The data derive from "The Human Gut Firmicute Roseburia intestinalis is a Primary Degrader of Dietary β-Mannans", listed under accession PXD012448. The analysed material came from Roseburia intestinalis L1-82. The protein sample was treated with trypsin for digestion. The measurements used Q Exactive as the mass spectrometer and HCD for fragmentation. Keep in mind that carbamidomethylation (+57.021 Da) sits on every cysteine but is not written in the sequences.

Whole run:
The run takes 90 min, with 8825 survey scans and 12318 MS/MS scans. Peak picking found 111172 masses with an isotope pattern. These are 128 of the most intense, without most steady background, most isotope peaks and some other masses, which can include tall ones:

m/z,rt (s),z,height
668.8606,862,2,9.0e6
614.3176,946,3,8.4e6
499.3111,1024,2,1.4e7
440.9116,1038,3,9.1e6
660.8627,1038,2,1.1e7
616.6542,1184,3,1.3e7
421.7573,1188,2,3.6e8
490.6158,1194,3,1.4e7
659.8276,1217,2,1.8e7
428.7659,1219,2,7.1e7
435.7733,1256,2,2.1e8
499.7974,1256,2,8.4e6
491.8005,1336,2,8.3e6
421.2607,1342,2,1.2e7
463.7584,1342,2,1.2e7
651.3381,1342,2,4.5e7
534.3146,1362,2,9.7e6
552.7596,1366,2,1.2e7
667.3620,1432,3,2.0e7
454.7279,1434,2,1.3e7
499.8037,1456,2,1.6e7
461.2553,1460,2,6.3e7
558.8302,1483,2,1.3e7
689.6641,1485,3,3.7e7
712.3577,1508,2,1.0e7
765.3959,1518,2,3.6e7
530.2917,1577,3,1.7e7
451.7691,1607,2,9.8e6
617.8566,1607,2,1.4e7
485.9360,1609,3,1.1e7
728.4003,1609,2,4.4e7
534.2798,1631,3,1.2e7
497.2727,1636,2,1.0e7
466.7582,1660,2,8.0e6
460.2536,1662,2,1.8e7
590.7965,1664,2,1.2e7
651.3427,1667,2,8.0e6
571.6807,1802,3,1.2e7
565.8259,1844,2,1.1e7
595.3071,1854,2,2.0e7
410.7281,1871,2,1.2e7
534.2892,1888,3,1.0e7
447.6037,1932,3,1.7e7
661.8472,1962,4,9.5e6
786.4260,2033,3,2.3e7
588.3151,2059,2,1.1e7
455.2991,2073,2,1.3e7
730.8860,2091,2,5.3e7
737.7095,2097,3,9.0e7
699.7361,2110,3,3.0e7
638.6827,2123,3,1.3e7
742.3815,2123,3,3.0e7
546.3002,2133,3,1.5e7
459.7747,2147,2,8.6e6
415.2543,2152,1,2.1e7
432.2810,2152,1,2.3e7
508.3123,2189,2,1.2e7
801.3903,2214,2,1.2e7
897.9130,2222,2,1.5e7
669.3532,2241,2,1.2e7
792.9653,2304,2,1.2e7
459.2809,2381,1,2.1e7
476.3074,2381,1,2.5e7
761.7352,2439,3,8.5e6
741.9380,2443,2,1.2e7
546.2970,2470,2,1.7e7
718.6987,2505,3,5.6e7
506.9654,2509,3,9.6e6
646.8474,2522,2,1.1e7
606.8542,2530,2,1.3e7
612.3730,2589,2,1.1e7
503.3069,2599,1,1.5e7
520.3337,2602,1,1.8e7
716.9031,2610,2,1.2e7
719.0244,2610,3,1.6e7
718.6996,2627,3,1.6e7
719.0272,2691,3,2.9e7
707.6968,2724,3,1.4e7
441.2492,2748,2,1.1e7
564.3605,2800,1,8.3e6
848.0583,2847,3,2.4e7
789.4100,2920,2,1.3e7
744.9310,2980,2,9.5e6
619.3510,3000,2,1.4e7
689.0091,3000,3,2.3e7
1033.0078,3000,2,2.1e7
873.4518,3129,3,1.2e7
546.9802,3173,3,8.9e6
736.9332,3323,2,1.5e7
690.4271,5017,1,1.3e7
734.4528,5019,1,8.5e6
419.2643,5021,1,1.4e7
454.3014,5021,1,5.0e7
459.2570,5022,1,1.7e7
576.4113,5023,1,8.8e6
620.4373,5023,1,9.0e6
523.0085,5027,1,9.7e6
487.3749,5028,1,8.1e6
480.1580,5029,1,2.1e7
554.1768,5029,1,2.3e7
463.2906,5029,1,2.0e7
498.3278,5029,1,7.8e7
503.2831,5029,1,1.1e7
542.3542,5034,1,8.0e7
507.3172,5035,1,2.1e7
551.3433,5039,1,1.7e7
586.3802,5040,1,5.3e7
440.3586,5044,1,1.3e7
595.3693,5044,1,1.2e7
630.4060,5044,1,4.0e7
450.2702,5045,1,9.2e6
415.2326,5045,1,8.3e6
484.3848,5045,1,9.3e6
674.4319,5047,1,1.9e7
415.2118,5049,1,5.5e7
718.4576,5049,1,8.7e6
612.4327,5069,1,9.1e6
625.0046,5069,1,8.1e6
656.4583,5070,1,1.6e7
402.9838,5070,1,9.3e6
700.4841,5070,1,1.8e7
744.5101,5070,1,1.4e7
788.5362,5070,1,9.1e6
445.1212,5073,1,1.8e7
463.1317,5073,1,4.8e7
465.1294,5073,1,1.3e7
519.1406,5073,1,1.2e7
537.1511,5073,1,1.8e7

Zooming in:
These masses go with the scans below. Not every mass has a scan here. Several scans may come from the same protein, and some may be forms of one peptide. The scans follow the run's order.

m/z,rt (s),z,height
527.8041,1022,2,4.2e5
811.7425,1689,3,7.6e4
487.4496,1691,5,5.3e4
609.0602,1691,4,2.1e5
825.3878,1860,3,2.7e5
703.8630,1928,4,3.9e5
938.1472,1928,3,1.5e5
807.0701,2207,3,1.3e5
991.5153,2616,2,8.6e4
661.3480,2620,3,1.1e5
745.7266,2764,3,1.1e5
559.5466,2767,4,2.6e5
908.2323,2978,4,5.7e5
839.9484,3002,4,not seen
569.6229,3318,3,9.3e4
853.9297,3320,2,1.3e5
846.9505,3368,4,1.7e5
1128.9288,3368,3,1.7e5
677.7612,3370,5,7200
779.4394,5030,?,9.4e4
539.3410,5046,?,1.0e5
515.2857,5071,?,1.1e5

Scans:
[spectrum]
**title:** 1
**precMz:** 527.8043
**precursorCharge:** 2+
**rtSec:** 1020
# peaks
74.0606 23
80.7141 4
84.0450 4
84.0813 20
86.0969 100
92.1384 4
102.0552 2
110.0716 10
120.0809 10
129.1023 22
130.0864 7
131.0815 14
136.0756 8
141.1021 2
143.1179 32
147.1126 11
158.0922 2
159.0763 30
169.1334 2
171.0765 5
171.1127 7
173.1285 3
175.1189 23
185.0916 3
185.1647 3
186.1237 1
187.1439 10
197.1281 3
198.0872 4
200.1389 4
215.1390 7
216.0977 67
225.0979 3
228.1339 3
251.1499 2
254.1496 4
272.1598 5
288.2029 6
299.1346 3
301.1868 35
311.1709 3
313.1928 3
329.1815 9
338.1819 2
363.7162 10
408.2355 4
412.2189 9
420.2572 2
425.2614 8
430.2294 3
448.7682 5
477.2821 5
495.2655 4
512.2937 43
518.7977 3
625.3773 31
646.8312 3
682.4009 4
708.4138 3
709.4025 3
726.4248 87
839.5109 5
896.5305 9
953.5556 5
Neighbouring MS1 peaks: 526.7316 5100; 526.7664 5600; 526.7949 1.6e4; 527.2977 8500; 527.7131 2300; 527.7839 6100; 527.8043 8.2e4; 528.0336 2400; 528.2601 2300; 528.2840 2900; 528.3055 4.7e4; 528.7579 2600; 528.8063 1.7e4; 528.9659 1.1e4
Leading candidate: TGGITISHLR (confidence 99%)
From: Pyruvate:ferredoxin oxidoreductase (nifJ, C7GD83)
Interpreted peaks: 175.1189 -> y1+ +R, 288.2029 -> y2+ +L, 425.2614 -> y3+ +H, 512.2937 -> y4+ +S, 625.3773 -> y5+ +I, 313.1928 -> y5++, 726.4248 -> y6+ +T, 363.7162 -> y6++, 839.5109 -> y7+ +I, 420.2572 -> y7++, 896.5305 -> y8+ +G, 448.7682 -> y8++, 953.5556 -> y9+ +G, 477.2821 -> y9++, 159.0763 -> b2+ +TG, 216.0977 -> b3+ +G, 329.1815 -> b4+ +I, 430.2294 -> b5+ +T, 158.0922 -> y1-NH3+, 408.2355 -> y3-NH3+, 495.2655 -> y4-NH3+, 708.4138 -> y6-H2O+, 709.4025 -> y6-NH3+, 198.0872 -> b3-H2O+, 311.1709 -> b4-H2O+, 412.2189 -> b5-H2O+, 74.0606 -> a1+, 131.0815 -> a2+, 301.1868 -> a4+, 518.7977 -> p-H2O++, 143.1179 -> int GI-CO, 171.1127 -> int GI, 187.1439 -> int IT-CO, 197.1281 -> int IT-H2O, 215.1390 -> int IT, 225.0979 -> int SH, 228.1339 -> int GGI, 251.1499 -> int HL, 254.1496 -> int GIT-H2O, 272.1598 -> int GIT, 338.1819 -> int ISH, 86.0969 -> immonium L/I, 110.0716 -> immonium H

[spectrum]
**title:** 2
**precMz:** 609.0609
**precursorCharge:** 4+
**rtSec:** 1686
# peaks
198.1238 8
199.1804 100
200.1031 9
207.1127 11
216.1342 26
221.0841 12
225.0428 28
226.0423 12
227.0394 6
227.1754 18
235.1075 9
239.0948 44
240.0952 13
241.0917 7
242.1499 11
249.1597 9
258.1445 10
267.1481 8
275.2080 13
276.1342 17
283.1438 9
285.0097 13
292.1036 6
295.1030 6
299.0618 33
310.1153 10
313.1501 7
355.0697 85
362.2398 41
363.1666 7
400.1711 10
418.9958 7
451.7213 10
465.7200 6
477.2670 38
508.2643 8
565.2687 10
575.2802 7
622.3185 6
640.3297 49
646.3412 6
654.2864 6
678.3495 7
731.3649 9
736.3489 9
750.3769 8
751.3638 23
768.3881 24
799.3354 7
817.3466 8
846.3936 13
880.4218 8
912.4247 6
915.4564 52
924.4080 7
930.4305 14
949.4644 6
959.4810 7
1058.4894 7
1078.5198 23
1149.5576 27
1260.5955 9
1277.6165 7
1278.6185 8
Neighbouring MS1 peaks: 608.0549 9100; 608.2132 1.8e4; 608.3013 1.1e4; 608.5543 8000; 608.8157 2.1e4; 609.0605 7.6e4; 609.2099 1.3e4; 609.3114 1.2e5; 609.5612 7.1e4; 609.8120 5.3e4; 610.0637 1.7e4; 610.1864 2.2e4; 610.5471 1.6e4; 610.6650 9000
Leading candidate: IIGDHTDKYIQAYFQYDSKK (confidence 99%)
From: Pyruvate:ferredoxin oxidoreductase (nifJ, C7GD83)
Interpreted peaks: 275.2080 -> y2+ +KK, 362.2398 -> y3+ +S, 477.2670 -> y4+ +D, 640.3297 -> y5+ +Y, 768.3881 -> y6+ +Q, 915.4564 -> y7+ +F, 1078.5198 -> y8+ +Y, 1149.5576 -> y9+ +A, 575.2802 -> y9++, 1277.6165 -> y10+ +Q, 949.4644 -> y15++, 736.3489 -> y18+++ +GDH, 227.1754 -> b2+ +II, 678.3495 -> b12++, 622.3185 -> y5-H2O+, 750.3769 -> y6-H2O+, 751.3638 -> y6-NH3+, 1260.5955 -> y10-NH3+, 199.1804 -> a2+, 198.1238 -> int SK-H2O, 200.1031 -> int QA, 207.1127 -> int AY-CO, 216.1342 -> int SK, 235.1075 -> int AY, 242.1499 -> int IQ, 276.1342 -> int FQ, 310.1153 -> int GDH, 363.1666 -> int QAY, 1278.6185 -> y10+ isotope

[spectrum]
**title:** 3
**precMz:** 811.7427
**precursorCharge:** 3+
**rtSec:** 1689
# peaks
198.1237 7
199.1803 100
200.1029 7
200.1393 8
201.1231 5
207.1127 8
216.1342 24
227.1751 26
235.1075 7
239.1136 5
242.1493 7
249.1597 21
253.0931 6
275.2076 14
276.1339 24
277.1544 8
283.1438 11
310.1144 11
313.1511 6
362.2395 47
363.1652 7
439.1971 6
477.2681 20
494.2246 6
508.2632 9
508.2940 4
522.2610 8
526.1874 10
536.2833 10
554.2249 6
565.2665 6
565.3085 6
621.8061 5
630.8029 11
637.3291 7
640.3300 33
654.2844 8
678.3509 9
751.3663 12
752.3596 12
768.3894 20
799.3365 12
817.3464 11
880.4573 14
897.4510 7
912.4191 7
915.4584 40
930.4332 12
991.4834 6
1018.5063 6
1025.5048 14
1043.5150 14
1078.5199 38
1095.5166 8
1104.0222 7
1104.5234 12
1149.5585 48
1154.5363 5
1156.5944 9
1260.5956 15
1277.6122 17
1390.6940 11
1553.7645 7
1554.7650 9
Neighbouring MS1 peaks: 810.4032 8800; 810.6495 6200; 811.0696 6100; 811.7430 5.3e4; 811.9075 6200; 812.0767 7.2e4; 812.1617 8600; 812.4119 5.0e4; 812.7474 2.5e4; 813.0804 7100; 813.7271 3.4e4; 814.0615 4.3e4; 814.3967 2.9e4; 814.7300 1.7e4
The same neutral mass as scan 2, in a different charge state and at about the same time. Shared peaks include scan 2's y3+, y4+, y5+, y6+, y7+, y8+, y9+ and y10+.
Leading candidate: IIGDHTDKYIQAYFQYDSKK (confidence 99%)
From: Pyruvate:ferredoxin oxidoreductase (nifJ, C7GD83)
Interpreted peaks: 275.2076 -> y2+ +KK, 362.2395 -> y3+ +S, 477.2681 -> y4+ +D, 640.3300 -> y5+ +Y, 768.3894 -> y6+ +Q, 915.4584 -> y7+ +F, 1078.5199 -> y8+ +Y, 1149.5585 -> y9+ +A, 1277.6122 -> y10+ +Q, 1390.6940 -> y11+ +I, 1553.7645 -> y12+ +Y, 1104.0222 -> y18++, 227.1751 -> b2+ +II, 536.2833 -> b5+ +GDH, 637.3291 -> b6+ +T, 752.3596 -> b7+ +D, 880.4573 -> b8+ +K, 1043.5150 -> b9+ +Y, 522.2610 -> b9++, 1156.5944 -> b10+ +I, 678.3509 -> b12++ +QA, 897.4510 -> b15++ +YFQ, 751.3663 -> y6-NH3+, 1260.5956 -> y10-NH3+, 630.8029 -> y10-NH3++, 1095.5166 -> y18-NH3++, 1025.5048 -> b9-H2O+, 199.1803 -> a2+, 198.1237 -> int SK-H2O, 200.1029 -> int QA, 207.1127 -> int AY-CO, 216.1342 -> int SK, 235.1075 -> int AY, 239.1136 -> int HT, 242.1493 -> int IQ, 249.1597 -> int YI-CO, 253.0931 -> int DH, 276.1339 -> int FQ, 277.1544 -> int YI, 310.1144 -> int GDH, 363.1652 -> int QAY, 439.1971 -> int YFQ, 494.2246 -> int YDSK, 554.2249 -> int FQYD, 1104.5234 -> y18++ isotope, 1554.7650 -> y12+ isotope

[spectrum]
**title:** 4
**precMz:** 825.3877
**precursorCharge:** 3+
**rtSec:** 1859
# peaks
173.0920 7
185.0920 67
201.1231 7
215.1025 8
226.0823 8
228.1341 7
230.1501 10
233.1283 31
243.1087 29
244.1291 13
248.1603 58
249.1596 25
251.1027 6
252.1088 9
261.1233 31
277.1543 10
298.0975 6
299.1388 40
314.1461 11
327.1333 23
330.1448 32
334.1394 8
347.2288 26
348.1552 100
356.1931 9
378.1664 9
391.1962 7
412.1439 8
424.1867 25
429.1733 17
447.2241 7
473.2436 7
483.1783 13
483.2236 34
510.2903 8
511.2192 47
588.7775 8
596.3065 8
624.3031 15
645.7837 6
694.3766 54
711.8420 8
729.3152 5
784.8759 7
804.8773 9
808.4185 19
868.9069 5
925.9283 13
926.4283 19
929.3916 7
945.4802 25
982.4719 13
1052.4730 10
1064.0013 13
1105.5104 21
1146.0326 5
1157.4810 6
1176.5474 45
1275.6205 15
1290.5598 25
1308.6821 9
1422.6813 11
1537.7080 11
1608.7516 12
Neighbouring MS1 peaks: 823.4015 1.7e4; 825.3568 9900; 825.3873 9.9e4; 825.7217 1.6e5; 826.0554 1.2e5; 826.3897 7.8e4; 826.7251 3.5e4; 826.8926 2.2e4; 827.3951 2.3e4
Leading candidate: SPYYINQADFVACHNPSYVTK (confidence 99%)
From: Pyruvate:ferredoxin oxidoreductase (nifJ, C7GD83)
Interpreted peaks: 248.1603 -> y2+ +TK, 347.2288 -> y3+ +V, 510.2903 -> y4+ +Y, 694.3766 -> y6+ +PS, 808.4185 -> y7+ +N, 945.4802 -> y8+ +H, 473.2436 -> y8++, 1105.5104 -> y9+ +C, 1176.5474 -> y10+ +A, 588.7775 -> y10++, 1275.6205 -> y11+ +V, 1422.6813 -> y12+ +F, 711.8420 -> y12++, 1537.7080 -> y13+ +D, 1608.7516 -> y14+ +A, 804.8773 -> y14++, 868.9069 -> y15++ +Q, 925.9283 -> y16++ +N, 982.4719 -> y17++ +I, 1064.0013 -> y18++ +Y, 185.0920 -> b2+ +SP, 348.1552 -> b3+ +Y, 511.2192 -> b4+ +Y, 624.3031 -> b5+ +I, 1052.4730 -> b9+, 230.1501 -> y2-H2O+, 330.1448 -> b3-H2O+, 483.2236 -> a4+, 596.3065 -> a5+, 201.1231 -> int VT, 228.1341 -> int IN, 233.1283 -> int PY-CO, 243.1087 -> int NQ, 249.1596 -> int YI-CO, 251.1027 -> int SY, 252.1088 -> int HN, 261.1233 -> int PY, 277.1543 -> int YI, 298.0975 -> int CH, 299.1388 -> int YY-CO, 314.1461 -> int NQA, 327.1333 -> int YY, 334.1394 -> int ADF, 356.1931 -> int INQ, 391.1962 -> int YIN, 424.1867 -> int PYY, 429.1733 -> int NQAD, 447.2241 -> int PSYV, 483.1783 -> int ACHN, 926.4283 -> y16++ isotope

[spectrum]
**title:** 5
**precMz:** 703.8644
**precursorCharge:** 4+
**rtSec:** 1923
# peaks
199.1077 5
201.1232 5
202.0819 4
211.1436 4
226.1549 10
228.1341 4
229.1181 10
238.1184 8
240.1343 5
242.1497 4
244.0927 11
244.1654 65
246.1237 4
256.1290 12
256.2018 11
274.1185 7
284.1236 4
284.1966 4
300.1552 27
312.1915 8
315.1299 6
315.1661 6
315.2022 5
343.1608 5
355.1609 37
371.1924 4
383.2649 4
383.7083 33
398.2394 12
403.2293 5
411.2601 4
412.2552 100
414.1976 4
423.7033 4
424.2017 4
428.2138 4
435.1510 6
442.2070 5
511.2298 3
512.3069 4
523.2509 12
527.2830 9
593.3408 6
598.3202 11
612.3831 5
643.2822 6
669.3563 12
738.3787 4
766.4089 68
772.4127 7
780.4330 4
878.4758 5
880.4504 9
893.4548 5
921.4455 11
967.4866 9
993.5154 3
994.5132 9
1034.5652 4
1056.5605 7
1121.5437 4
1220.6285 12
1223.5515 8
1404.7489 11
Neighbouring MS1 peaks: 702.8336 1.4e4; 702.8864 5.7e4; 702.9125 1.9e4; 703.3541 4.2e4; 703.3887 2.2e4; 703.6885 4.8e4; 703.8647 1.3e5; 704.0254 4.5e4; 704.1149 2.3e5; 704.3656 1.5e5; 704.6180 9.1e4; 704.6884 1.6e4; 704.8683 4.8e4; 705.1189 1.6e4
Leading candidate: AIDAGVDAVHKVEVPASWSNPAADPAPK (confidence 90%)
From: Pyruvate:ferredoxin oxidoreductase (nifJ, C7GD83)
Interpreted peaks: 244.1654 -> y2+ +PK, 315.2022 -> y3+ +A, 412.2552 -> y4+ +P, 598.3202 -> y6+ +AD, 669.3563 -> y7+ +A, 766.4089 -> y8+ +P, 383.7083 -> y8++, 880.4504 -> y9+ +N, 967.4866 -> y10+ +S, 300.1552 -> b3+ +AID, 371.1924 -> b4+ +A, 428.2138 -> b5+ +G, 527.2830 -> b6+ +V, 1404.7489 -> b14+, 226.1549 -> y2-H2O+, 201.1232 -> int ID-CO, 202.0819 -> int SN, 228.1341 -> int AGV, 229.1181 -> int ID, 238.1184 -> int PAS-H2O, 240.1343 -> int PAA, 244.0927 -> int DAG, 246.1237 -> int SW-CO, 256.1290 -> int PAS, 274.1185 -> int SW, 284.1236 -> int ADP, 343.1608 -> int DAGV, 355.1609 -> int PAAD, 442.2070 -> int PASW, 523.2509 -> int PAADPA, 643.2822 -> int PASWSN
Probably mixed in: RGLATLCIGGGMGCSTIVER, 3+, precursor 703.35. Ions: 403.2293 -> y3+, 612.3831 -> b6+, 772.4127 -> b7+, 921.4455 -> y8+, 1056.5605 -> b11+, 1223.5515 -> y12+

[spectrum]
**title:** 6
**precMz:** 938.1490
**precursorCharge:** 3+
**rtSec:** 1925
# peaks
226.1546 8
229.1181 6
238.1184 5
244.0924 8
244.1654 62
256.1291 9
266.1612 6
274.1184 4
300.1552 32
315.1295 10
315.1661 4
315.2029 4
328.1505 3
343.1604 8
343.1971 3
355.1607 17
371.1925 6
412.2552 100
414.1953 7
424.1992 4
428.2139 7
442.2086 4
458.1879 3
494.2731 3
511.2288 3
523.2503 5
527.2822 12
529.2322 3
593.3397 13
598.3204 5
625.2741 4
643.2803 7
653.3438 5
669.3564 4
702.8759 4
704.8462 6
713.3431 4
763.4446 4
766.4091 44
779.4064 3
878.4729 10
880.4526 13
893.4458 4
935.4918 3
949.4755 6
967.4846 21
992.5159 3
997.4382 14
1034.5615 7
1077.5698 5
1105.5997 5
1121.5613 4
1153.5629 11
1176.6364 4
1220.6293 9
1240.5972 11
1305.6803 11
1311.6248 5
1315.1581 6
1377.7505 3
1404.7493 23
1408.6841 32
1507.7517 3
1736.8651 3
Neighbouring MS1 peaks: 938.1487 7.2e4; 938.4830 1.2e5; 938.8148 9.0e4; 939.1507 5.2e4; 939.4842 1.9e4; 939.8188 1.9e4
Same neutral mass as scan 5, in a different charge state and at about the same time. Shared peaks include that scan's y2+, y3+, y4+, y6+, y7+, y8+, y9+ and y10+.
Leading candidate: AIDAGVDAVHKVEVPASWSNPAADPAPK (confidence 99%)
From: Pyruvate:ferredoxin oxidoreductase (nifJ, C7GD83)
Interpreted peaks: 244.1654 -> y2+ +PK, 315.2029 -> y3+ +A, 412.2552 -> y4+ +P, 598.3204 -> y6+ +AD, 669.3564 -> y7+ +A, 766.4091 -> y8+ +P, 880.4526 -> y9+ +N, 967.4846 -> y10+ +S, 1153.5629 -> y11+ +W, 1240.5972 -> y12+ +S, 1311.6248 -> y13+ +A, 1408.6841 -> y14+ +P, 704.8462 -> y14++, 1507.7517 -> y15+ +V, 300.1552 -> b3+ +AID, 371.1925 -> b4+ +A, 428.2139 -> b5+ +G, 527.2822 -> b6+ +V, 713.3431 -> b8+ +DA, 949.4755 -> b10+ +VH, 1077.5698 -> b11+ +K, 1176.6364 -> b12+ +V, 1305.6803 -> b13+ +E, 653.3438 -> b13++, 1404.7493 -> b14+ +V, 702.8759 -> b14++, 226.1546 -> y2-H2O+, 343.1971 -> a4+, 229.1181 -> int ID, 238.1184 -> int PAS-H2O, 244.0924 -> int DAG, 256.1291 -> int PAS, 266.1612 -> int HK, 274.1184 -> int SW, 343.1604 -> int DAGV, 355.1607 -> int PAAD, 442.2086 -> int PASW, 494.2731 -> int HKVE, 523.2503 -> int PAADPA, 643.2803 -> int PASWSN

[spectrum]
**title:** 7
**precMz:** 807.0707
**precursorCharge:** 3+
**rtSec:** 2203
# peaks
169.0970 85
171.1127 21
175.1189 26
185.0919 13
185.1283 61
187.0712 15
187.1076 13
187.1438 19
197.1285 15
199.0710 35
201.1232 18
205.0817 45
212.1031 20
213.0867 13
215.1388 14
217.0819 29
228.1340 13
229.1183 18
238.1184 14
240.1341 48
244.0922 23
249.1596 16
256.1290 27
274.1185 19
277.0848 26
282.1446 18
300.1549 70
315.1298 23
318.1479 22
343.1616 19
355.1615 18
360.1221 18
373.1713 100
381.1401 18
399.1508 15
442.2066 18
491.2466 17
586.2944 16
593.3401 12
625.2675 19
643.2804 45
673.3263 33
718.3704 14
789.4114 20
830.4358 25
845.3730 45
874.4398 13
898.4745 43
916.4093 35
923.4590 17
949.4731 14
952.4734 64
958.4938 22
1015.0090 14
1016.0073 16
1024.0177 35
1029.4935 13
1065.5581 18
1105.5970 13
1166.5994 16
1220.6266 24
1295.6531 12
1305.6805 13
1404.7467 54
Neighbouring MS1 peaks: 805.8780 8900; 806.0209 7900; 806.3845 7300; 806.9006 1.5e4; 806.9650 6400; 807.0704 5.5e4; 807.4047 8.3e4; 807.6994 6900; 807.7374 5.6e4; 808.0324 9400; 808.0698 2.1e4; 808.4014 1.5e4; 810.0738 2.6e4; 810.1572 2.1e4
Compared with scan 6, the neutral mass is about 393.23 Da lighter. The peaks in common include scan 6's b3+, b10+, b13+ and b14+. Moved by the same mass: that scan's y6+ to 205.0817 (y2+ here), y8+ to 373.1713 (y4+ here).
Leading candidate: AIDAGVDAVHKVEVPASWSNPAAD (confidence 90%)
From: Pyruvate:ferredoxin oxidoreductase (nifJ, C7GD83)
Interpreted peaks: 205.0817 -> y2+ +AD, 373.1713 -> y4+ +PA, 185.1283 -> b2+ +AI, 300.1549 -> b3+ +D, 949.4731 -> b10+, 1305.6805 -> b13+ +KVE, 1404.7467 -> b14+ +V, 830.4358 -> b17++ +PAS, 1024.0177 -> b20++ +WSN, 187.0712 -> y2-H2O+, 355.1615 -> y4-H2O+, 1016.0073 -> y20-H2O++, 282.1446 -> b3-H2O+, 1015.0090 -> b20-H2O++, 228.1340 -> int AGV, 238.1184 -> int PAS-H2O, 240.1341 -> int PAA, 244.0922 -> int DAG, 256.1290 -> int PAS, 343.1616 -> int DAGV, 442.2066 -> int PASW, 643.2804 -> int PASWSN

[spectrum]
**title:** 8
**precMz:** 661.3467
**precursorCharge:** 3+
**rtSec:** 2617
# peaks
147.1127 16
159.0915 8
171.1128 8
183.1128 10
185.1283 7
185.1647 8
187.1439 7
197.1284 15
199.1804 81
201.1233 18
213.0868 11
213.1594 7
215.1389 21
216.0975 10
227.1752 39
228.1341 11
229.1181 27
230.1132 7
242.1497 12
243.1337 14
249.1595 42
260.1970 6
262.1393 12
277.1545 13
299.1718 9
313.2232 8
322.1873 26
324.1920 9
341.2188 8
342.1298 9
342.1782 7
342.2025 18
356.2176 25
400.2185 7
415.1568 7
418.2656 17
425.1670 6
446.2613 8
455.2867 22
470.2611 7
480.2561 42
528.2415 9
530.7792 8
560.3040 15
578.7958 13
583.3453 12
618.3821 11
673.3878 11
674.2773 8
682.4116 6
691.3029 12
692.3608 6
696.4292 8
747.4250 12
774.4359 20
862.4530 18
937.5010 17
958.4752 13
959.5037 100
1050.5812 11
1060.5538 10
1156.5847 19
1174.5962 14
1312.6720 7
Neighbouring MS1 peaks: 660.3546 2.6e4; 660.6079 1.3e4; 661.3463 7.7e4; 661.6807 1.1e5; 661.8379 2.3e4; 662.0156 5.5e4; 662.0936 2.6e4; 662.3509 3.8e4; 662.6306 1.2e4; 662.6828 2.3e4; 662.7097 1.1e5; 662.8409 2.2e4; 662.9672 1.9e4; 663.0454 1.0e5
Leading candidate: YIADNNIQLYTINAIDK (confidence 99%)
From: Pyruvate:ferredoxin oxidoreductase (nifJ, C7GD83)
Interpreted peaks: 147.1127 -> y1+ +K, 262.1393 -> y2+ +D, 446.2613 -> y4+ +AI, 560.3040 -> y5+ +N, 673.3878 -> y6+ +I, 774.4359 -> y7+ +T, 937.5010 -> y8+ +Y, 1050.5812 -> y9+ +L, 277.1545 -> b2+ +YI, 691.3029 -> b6+, 674.2773 -> b6-NH3+, 249.1595 -> a2+

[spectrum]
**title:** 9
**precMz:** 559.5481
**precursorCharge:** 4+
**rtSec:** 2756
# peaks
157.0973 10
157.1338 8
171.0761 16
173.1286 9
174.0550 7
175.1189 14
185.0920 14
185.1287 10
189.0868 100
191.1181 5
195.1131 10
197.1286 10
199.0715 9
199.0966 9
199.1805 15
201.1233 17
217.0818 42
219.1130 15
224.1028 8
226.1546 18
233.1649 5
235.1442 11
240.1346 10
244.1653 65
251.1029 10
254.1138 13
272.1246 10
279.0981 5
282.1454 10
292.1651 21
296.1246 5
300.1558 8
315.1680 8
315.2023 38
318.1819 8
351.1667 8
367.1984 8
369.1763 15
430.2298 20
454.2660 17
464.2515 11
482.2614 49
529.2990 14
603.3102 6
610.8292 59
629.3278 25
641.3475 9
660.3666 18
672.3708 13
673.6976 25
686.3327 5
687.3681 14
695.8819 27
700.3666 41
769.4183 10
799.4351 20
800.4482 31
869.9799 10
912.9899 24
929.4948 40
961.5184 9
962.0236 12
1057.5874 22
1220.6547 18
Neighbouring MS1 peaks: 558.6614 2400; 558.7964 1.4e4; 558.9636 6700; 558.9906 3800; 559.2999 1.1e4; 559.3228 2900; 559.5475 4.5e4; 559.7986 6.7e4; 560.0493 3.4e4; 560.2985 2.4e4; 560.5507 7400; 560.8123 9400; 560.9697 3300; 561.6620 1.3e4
Leading candidate: DTPPSSLFAVYKELEKDAPK (confidence 99%)
From: Pyruvate:ferredoxin oxidoreductase (nifJ, C7GD83)
Interpreted peaks: 244.1653 -> y2+ +PK, 315.2023 -> y3+ +A, 430.2298 -> y4+ +D, 687.3681 -> y6+ +EK, 800.4482 -> y7+ +L, 929.4948 -> y8+ +E, 1057.5874 -> y9+ +K, 529.2990 -> y9++, 1220.6547 -> y10+ +Y, 610.8292 -> y10++, 660.3666 -> y11++ +V, 695.8819 -> y12++ +A, 769.4183 -> y13++ +F, 912.9899 -> y16++ +SSL, 961.5184 -> y17++ +P, 641.3475 -> y17+++, 673.6976 -> y18+++ +P, 217.0818 -> b2+ +DT, 226.1546 -> y2-H2O+, 199.0715 -> b2-H2O+, 296.1246 -> b3-H2O+, 189.0868 -> a2+, 157.0973 -> int PS-CO, 173.1286 -> int SL-CO, 185.0920 -> int PS, 191.1181 -> int FA-CO, 195.1131 -> int PP, 201.1233 -> int SL, 219.1130 -> int FA, 254.1138 -> int PSS-H2O, 272.1246 -> int PSS, 282.1454 -> int PPS, 292.1651 -> int YK, 315.1680 -> int KDA, 318.1819 -> int FAV, 369.1763 -> int PPSS, 482.2614 -> int PPSSL, 603.3102 -> int PSSLFA, 629.3278 -> int PPSSLF, 962.0236 -> y17++ isotope

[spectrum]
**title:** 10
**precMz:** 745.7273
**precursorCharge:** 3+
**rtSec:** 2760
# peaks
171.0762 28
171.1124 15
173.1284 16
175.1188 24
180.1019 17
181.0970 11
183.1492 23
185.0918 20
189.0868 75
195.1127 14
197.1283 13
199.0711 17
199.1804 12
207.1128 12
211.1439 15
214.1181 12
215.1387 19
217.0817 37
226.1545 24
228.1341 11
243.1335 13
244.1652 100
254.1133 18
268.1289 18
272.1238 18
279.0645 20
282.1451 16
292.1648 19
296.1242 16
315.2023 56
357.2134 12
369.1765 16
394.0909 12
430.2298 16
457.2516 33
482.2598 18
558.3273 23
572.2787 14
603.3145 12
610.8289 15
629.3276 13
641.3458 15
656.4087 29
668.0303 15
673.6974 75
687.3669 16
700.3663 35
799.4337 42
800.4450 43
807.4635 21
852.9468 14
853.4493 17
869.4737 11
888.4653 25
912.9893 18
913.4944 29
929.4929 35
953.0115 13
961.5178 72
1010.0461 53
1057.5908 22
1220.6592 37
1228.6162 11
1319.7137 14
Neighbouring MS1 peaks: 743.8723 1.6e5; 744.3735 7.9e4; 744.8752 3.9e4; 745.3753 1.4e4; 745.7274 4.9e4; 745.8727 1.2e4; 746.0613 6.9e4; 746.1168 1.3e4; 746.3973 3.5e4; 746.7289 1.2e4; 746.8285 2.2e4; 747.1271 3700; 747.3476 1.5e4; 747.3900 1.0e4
The same neutral mass as scan 9, at another charge and at about the same time. Recurring here: that scan's y8+, y9+, y10+, y10++, y16++, y17++, y17+++ and y18+++.
Leading candidate: DTPPSSLFAVYKELEKDAPK (confidence 99%)
From: Pyruvate:ferredoxin oxidoreductase (nifJ, C7GD83)
Interpreted peaks: 244.1652 -> y2+ +PK, 315.2023 -> y3+ +A, 430.2298 -> y4+ +D, 558.3273 -> y5+ +K, 687.3669 -> y6+ +E, 800.4450 -> y7+ +L, 929.4929 -> y8+ +E, 1057.5908 -> y9+ +K, 1220.6592 -> y10+ +Y, 610.8289 -> y10++, 1319.7137 -> y11+ +V, 869.4737 -> y15++, 912.9893 -> y16++ +S, 961.5178 -> y17++ +P, 641.3458 -> y17+++, 1010.0461 -> y18++ +P, 673.6974 -> y18+++, 217.0817 -> b2+ +DT, 226.1545 -> y2-H2O+, 953.0115 -> y17-NH3++, 199.0711 -> b2-H2O+, 296.1242 -> b3-H2O+, 189.0868 -> a2+, 171.1124 -> int AV, 185.0918 -> int PS, 195.1127 -> int PP, 215.1387 -> int EL-CO, 243.1335 -> int EL, 254.1133 -> int PSS-H2O, 272.1238 -> int PSS, 282.1451 -> int PPS, 292.1648 -> int YK, 369.1765 -> int PPSS, 482.2598 -> int PPSSL, 603.3145 -> int PSSLFA, 629.3276 -> int PPSSLF, 913.4944 -> y16++ isotope

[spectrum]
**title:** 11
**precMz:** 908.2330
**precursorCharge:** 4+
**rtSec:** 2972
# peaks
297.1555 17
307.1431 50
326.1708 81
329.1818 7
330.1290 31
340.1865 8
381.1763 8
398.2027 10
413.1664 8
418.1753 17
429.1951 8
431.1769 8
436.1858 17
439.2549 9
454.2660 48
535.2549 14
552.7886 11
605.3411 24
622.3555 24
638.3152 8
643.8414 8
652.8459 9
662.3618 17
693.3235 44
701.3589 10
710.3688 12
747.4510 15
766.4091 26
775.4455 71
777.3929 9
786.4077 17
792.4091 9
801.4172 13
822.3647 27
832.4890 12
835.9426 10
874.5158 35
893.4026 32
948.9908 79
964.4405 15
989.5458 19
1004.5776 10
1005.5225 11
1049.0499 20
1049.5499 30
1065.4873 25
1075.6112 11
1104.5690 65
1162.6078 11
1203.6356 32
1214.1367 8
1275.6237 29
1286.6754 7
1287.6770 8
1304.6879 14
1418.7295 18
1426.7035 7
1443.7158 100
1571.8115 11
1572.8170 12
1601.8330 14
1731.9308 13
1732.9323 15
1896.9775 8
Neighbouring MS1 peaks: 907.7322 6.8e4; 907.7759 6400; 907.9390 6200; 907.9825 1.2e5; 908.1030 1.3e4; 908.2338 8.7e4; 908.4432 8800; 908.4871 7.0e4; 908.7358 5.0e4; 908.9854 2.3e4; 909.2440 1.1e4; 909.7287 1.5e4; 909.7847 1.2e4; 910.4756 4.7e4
Leading candidate: SRFTIGIVDDVTNLSLPEVKPAPITAAEGTVECK picked at isotope +2 (confidence 99%)
From: Pyruvate:ferredoxin oxidoreductase (nifJ, C7GD83)
Interpreted peaks: 307.1431 -> y2+ +CK, 436.1858 -> y3+ +E, 535.2549 -> y4+ +V, 693.3235 -> y6+ +GT, 822.3647 -> y7+ +E, 893.4026 -> y8+ +A, 964.4405 -> y9+ +A, 1065.4873 -> y10+ +T, 1275.6237 -> y12+ +PI, 638.3152 -> y12++, 1443.7158 -> y14+ +PA, 1571.8115 -> y15+ +K, 786.4077 -> y15++, 835.9426 -> y16++ +V, 1896.9775 -> y18+ +PE, 948.9908 -> y18++, 1049.0499 -> y20++ +SL, 1162.6078 -> y22++ +NL, 605.3411 -> b5+, 662.3618 -> b6+ +G, 775.4455 -> b7+ +I, 874.5158 -> b8+ +V, 989.5458 -> b9+ +D, 1104.5690 -> b10+ +D, 552.7886 -> b10++, 1203.6356 -> b11+ +V, 1304.6879 -> b12+ +T, 652.8459 -> b12++, 1418.7295 -> b13+ +N, 766.4091 -> b14++ +L, 1731.9308 -> b16+ +SL, 418.1753 -> y3-H2O+, 1286.6754 -> b12-H2O+, 643.8414 -> b12-H2O++, 701.3589 -> b13-NH3++, 801.4172 -> b15-NH3++, 747.4510 -> a7+, 326.1708 -> int PEV, 329.1818 -> int TNL, 330.1290 -> int VDD, 340.1865 -> int LPE, 429.1951 -> int VDDV, 431.1769 -> int DDVT, 439.2549 -> int LPEV, 454.2660 -> int PEVK, 622.3555 -> int PEVKPA, 1049.5499 -> y20++ isotope, 1287.6770 -> b12-H2O+ isotope, 1572.8170 -> y15+ isotope, 1732.9323 -> b16+ isotope

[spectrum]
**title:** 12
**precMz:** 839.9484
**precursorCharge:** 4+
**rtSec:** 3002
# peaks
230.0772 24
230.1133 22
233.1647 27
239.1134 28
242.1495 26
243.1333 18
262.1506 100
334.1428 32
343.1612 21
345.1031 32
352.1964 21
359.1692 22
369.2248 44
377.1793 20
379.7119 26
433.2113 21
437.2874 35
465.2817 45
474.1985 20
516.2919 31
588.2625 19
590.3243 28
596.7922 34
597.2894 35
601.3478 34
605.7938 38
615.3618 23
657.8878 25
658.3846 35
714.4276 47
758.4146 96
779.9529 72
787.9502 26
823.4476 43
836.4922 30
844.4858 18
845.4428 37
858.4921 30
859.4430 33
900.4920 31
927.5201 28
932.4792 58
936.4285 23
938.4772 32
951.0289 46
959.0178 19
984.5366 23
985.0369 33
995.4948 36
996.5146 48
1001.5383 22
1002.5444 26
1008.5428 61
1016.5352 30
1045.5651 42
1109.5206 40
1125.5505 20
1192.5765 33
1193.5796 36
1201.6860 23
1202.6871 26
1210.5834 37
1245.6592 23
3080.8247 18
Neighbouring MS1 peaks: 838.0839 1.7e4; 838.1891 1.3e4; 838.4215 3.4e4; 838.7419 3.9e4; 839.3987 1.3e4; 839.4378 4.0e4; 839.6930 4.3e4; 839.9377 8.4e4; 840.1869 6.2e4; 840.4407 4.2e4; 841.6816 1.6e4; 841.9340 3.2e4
Leading candidate: TNTILQSAFFKLANVMPIEEAVDFMKQAAK picked at isotope +1 (confidence 55%)
From: Pyruvate:ferredoxin oxidoreductase (nifJ, C7GD83), if the peptide is right
Interpreted peaks: 823.4476 -> y7+, 938.4772 -> y8+ +D, 996.5146 -> y18++, 758.4146 -> b7+

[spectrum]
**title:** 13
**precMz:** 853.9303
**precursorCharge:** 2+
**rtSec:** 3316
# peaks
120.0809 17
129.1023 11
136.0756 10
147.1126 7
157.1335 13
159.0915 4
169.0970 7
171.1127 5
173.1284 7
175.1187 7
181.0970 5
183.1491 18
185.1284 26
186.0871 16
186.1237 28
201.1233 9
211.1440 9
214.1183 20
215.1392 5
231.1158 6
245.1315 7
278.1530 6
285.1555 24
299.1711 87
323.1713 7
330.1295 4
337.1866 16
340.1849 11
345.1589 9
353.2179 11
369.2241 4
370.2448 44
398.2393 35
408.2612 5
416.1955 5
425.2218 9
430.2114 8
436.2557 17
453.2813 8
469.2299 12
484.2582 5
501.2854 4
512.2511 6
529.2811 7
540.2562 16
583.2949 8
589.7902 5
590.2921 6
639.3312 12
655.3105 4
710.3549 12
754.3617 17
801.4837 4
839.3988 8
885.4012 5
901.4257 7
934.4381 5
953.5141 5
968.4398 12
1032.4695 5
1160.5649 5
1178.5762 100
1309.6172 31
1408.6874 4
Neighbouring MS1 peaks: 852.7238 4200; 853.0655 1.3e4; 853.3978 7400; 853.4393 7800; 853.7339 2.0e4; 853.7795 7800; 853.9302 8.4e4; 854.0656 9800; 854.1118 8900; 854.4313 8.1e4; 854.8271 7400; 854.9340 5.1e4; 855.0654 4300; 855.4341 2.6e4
Leading candidate: LANVMPIEEAVDFMK (confidence 99%)
From: Pyruvate:ferredoxin oxidoreductase (nifJ, C7GD83)
Interpreted peaks: 147.1126 -> y1+ +K, 278.1530 -> y2+ +M, 425.2218 -> y3+ +F, 710.3549 -> y6+ +AVD, 839.3988 -> y7+ +E, 968.4398 -> y8+ +E, 1178.5762 -> y10+ +PI, 589.7902 -> y10++, 1309.6172 -> y11+ +M, 655.3105 -> y11++, 1408.6874 -> y12+ +V, 185.1284 -> b2+ +LA, 299.1711 -> b3+ +N, 398.2393 -> b4+ +V, 529.2811 -> b5+ +M, 129.1023 -> y1-H2O+, 1160.5649 -> y10-H2O+, 512.2511 -> b5-NH3+, 157.1335 -> a2+, 370.2448 -> a4+, 501.2854 -> a5+, 171.1127 -> int AV, 183.1491 -> int PI-CO, 186.0871 -> int AN, 186.1237 -> int NV-CO, 211.1440 -> int PI, 214.1183 -> int NV, 231.1158 -> int VM, 285.1555 -> int ANV, 330.1295 -> int EEA, 340.1849 -> int PIE, 345.1589 -> int NVM, 416.1955 -> int ANVM, 469.2299 -> int PIEE, 639.3312 -> int PIEEAV, 120.0809 -> immonium F, 590.2921 -> y10++ isotope

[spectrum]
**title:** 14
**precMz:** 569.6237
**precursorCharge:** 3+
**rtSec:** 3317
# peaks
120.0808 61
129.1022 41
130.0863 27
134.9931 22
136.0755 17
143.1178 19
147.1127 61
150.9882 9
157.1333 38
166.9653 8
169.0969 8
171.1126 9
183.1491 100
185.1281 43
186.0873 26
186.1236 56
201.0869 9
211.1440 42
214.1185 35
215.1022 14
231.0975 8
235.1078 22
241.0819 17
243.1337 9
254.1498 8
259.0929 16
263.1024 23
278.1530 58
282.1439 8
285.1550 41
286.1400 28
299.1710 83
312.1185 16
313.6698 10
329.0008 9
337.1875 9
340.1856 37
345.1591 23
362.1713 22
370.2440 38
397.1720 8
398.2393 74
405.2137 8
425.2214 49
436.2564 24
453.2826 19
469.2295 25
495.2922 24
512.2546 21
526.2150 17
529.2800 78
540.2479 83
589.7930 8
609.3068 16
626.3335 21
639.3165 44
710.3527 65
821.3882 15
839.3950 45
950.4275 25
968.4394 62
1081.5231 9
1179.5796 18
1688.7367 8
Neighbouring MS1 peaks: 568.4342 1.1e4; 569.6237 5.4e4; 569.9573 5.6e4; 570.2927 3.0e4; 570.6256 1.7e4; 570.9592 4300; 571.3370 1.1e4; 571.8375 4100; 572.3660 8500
Same neutral mass as scan 13, at another charge and at about the same time. Recurring here: scan 13's b5+, y1+, y2+, y3+, y6+, y7+, y8+ and y10++.
Leading candidate: LANVMPIEEAVDFMK (confidence 99%)
From: Pyruvate:ferredoxin oxidoreductase (nifJ, C7GD83)
Interpreted peaks: 147.1127 -> y1+ +K, 278.1530 -> y2+ +M, 425.2214 -> y3+ +F, 540.2479 -> y4+ +D, 639.3165 -> y5+ +V, 710.3527 -> y6+ +A, 839.3950 -> y7+ +E, 968.4394 -> y8+ +E, 1081.5231 -> y9+ +I, 589.7930 -> y10++ +P, 185.1281 -> b2+ +LA, 299.1710 -> b3+ +N, 398.2393 -> b4+ +V, 529.2800 -> b5+ +M, 626.3335 -> b6+ +P, 129.1022 -> y1-H2O+, 130.0863 -> y1-NH3+, 821.3882 -> y7-H2O+, 950.4275 -> y8-H2O+, 282.1439 -> b3-NH3+, 512.2546 -> b5-NH3+, 609.3068 -> b6-NH3+, 157.1333 -> a2+, 370.2440 -> a4+, 143.1178 -> int AV-CO, 171.1126 -> int AV, 183.1491 -> int PI-CO, 186.0873 -> int AN, 186.1236 -> int NV-CO, 201.0869 -> int EA, 211.1440 -> int PI, 214.1185 -> int NV, 215.1022 -> int VD, 231.0975 -> int EE-CO, 235.1078 -> int DF-CO, 241.0819 -> int EE-H2O, 243.1337 -> int IE, 259.0929 -> int EE, 263.1024 -> int DF, 285.1550 -> int ANV, 286.1400 -> int AVD, 340.1856 -> int PIE, 345.1591 -> int NVM, 362.1713 -> int VDF, 469.2295 -> int PIEE, 120.0808 -> immonium F

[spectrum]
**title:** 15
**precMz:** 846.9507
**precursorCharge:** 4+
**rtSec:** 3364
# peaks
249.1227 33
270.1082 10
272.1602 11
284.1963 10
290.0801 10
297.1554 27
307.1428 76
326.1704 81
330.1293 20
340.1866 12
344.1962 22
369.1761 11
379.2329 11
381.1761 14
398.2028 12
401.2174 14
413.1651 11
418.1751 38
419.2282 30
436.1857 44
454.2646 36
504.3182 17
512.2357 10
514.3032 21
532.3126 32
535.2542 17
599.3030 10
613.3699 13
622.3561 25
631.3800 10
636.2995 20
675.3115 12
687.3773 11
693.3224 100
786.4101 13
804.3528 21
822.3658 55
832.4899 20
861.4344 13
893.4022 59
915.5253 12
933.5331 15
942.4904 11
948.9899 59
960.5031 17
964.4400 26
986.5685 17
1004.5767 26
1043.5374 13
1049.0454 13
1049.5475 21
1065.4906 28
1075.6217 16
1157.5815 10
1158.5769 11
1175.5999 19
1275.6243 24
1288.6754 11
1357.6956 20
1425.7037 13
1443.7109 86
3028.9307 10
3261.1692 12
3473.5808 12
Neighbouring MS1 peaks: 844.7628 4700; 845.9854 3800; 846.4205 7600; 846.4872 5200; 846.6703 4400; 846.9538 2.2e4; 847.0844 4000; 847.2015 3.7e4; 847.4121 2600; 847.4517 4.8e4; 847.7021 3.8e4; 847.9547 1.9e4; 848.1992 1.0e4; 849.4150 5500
Leading candidate: FTIGIVDDVTNLSLPEVKPAPITAAEGTVECK (confidence 99%)
From: Pyruvate:ferredoxin oxidoreductase (nifJ, C7GD83)
Interpreted peaks: 307.1428 -> y2+ +CK, 436.1857 -> y3+ +E, 535.2542 -> y4+ +V, 636.2995 -> y5+ +T, 693.3224 -> y6+ +G, 822.3658 -> y7+ +E, 893.4022 -> y8+ +A, 964.4400 -> y9+ +A, 1065.4906 -> y10+ +T, 1275.6243 -> y12+ +PI, 1443.7109 -> y14+ +PA, 786.4101 -> y15++ +K, 948.9899 -> y18++ +PEV, 1049.0454 -> y20++ +SL, 249.1227 -> b2+ +FT, 419.2282 -> b4+ +IG, 532.3126 -> b5+ +I, 631.3800 -> b6+ +V, 861.4344 -> b8+ +DD, 960.5031 -> b9+ +V, 1175.5999 -> b11+ +TN, 1288.6754 -> b12+ +L, 418.1751 -> y3-H2O+, 675.3115 -> y6-H2O+, 804.3528 -> y7-H2O+, 1425.7037 -> y14-H2O+, 344.1962 -> b3-H2O+, 401.2174 -> b4-H2O+, 514.3032 -> b5-H2O+, 613.3699 -> b6-H2O+, 942.4904 -> b9-H2O+, 1043.5374 -> b10-H2O+, 1157.5815 -> b11-H2O+, 1158.5769 -> b11-NH3+, 1357.6956 -> b13-H2O+, 504.3182 -> a5+, 272.1602 -> int TIG, 284.1963 -> int IGI, 290.0801 -> int EC, 326.1704 -> int PEV, 330.1293 -> int VDD, 340.1866 -> int LPE, 379.2329 -> int PAPI, 454.2646 -> int PEVK, 622.3561 -> int PEVKPA, 1049.5475 -> y20++ isotope

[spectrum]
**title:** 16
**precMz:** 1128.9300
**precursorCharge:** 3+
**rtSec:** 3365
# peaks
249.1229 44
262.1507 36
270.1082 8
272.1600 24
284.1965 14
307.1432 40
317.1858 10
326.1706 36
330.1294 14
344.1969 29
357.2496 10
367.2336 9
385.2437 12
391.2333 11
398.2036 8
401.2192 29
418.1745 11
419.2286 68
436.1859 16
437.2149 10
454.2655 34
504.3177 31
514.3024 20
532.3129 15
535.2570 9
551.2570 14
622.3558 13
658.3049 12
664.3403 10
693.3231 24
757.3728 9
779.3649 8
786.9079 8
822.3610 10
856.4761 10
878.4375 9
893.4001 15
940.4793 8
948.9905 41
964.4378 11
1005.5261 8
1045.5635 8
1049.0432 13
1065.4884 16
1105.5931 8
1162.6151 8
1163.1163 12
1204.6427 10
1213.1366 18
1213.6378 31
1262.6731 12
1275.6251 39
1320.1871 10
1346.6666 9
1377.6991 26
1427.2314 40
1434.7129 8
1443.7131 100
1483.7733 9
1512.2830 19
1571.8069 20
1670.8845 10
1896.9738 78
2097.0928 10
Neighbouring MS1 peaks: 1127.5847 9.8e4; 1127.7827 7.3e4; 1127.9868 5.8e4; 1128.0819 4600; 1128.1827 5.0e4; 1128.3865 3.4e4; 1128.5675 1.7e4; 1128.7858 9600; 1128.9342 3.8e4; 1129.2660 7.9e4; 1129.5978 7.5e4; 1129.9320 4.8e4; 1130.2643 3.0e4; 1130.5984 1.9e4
The same neutral mass as scan 15, at another charge and at about the same time. Shared peaks include scan 15's y7+, y8+, y9+, y10+, y12+, y14+, y18++ and y20++.
Leading candidate: FTIGIVDDVTNLSLPEVKPAPITAAEGTVECK (confidence 99%)
From: Pyruvate:ferredoxin oxidoreductase (nifJ, C7GD83)
Interpreted peaks: 307.1432 -> y2+ +CK, 436.1859 -> y3+ +E, 535.2570 -> y4+ +V, 693.3231 -> y6+ +GT, 822.3610 -> y7+ +E, 893.4001 -> y8+ +A, 964.4378 -> y9+ +A, 1065.4884 -> y10+ +T, 1275.6251 -> y12+ +PI, 1346.6666 -> y13+ +A, 1443.7131 -> y14+ +P, 1571.8069 -> y15+ +K, 1670.8845 -> y16+ +V, 1896.9738 -> y18+ +PE, 948.9905 -> y18++, 1005.5261 -> y19++ +L, 2097.0928 -> y20+ +S, 1049.0432 -> y20++, 1105.5931 -> y21++ +L, 1162.6151 -> y22++ +N, 1213.1366 -> y23++ +T, 1262.6731 -> y24++ +V, 1320.1871 -> y25++ +D, 1377.6991 -> y26++ +D, 1427.2314 -> y27++ +V, 1483.7733 -> y28++ +I, 1512.2830 -> y29++ +G, 249.1229 -> b2+ +FT, 419.2286 -> b4+ +IG, 532.3129 -> b5+ +I, 418.1745 -> y3-H2O+, 940.4793 -> y18-NH3++, 344.1969 -> b3-H2O+, 401.2192 -> b4-H2O+, 514.3024 -> b5-H2O+, 391.2333 -> a4+, 504.3177 -> a5+, 272.1600 -> int TIG, 284.1965 -> int IGI, 326.1706 -> int PEV, 330.1294 -> int VDD, 385.2437 -> int TIGI, 454.2655 -> int PEVK, 622.3558 -> int PEVKPA, 1163.1163 -> y22++ isotope, 1213.6378 -> y23++ isotope

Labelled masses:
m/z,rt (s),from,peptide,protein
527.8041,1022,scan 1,TGGITISHLR,nifJ
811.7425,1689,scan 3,IIGDHTDKYIQAYFQYDSKK,nifJ
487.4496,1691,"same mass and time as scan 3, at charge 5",IIGDHTDKYIQAYFQYDSKK,nifJ
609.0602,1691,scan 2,IIGDHTDKYIQAYFQYDSKK,nifJ
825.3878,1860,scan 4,SPYYINQADFVACHNPSYVTK,nifJ
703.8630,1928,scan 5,AIDAGVDAVHKVEVPASWSNPAADPAPK,nifJ
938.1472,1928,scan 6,AIDAGVDAVHKVEVPASWSNPAADPAPK,nifJ
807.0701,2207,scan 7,AIDAGVDAVHKVEVPASWSNPAAD,nifJ
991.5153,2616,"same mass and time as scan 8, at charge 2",YIADNNIQLYTINAIDK,nifJ
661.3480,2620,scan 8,YIADNNIQLYTINAIDK,nifJ
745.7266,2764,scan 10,DTPPSSLFAVYKELEKDAPK,nifJ
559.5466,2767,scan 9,DTPPSSLFAVYKELEKDAPK,nifJ
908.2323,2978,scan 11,SRFTIGIVDDVTNLSLPEVKPAPITAAEGTVECK picked at isotope +2,nifJ
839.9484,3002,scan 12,TNTILQSAFFKLANVMPIEEAVDFMKQAAK picked at isotope +1 (uncertain),"nifJ, if the peptide is right"
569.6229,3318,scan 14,LANVMPIEEAVDFMK,nifJ
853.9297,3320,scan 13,LANVMPIEEAVDFMK,nifJ
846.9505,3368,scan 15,FTIGIVDDVTNLSLPEVKPAPITAAEGTVECK,nifJ
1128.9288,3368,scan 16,FTIGIVDDVTNLSLPEVKPAPITAAEGTVECK,nifJ
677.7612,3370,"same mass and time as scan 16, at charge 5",FTIGIVDDVTNLSLPEVKPAPITAAEGTVECK,nifJ
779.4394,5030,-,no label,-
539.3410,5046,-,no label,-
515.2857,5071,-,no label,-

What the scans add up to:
- Scans 1, 2, 3, 4, 5, 6, 7, 8, 9, 10, 11, 13, 14, 15 and 16: 10 peptides of Pyruvate:ferredoxin oxidoreductase (nifJ, C7GD83). These scans cover residues 369-422, 441-470, 478-498, 534-550, 571-585 and 606-633 of its 1181 residues. Scan 12 may belong here too.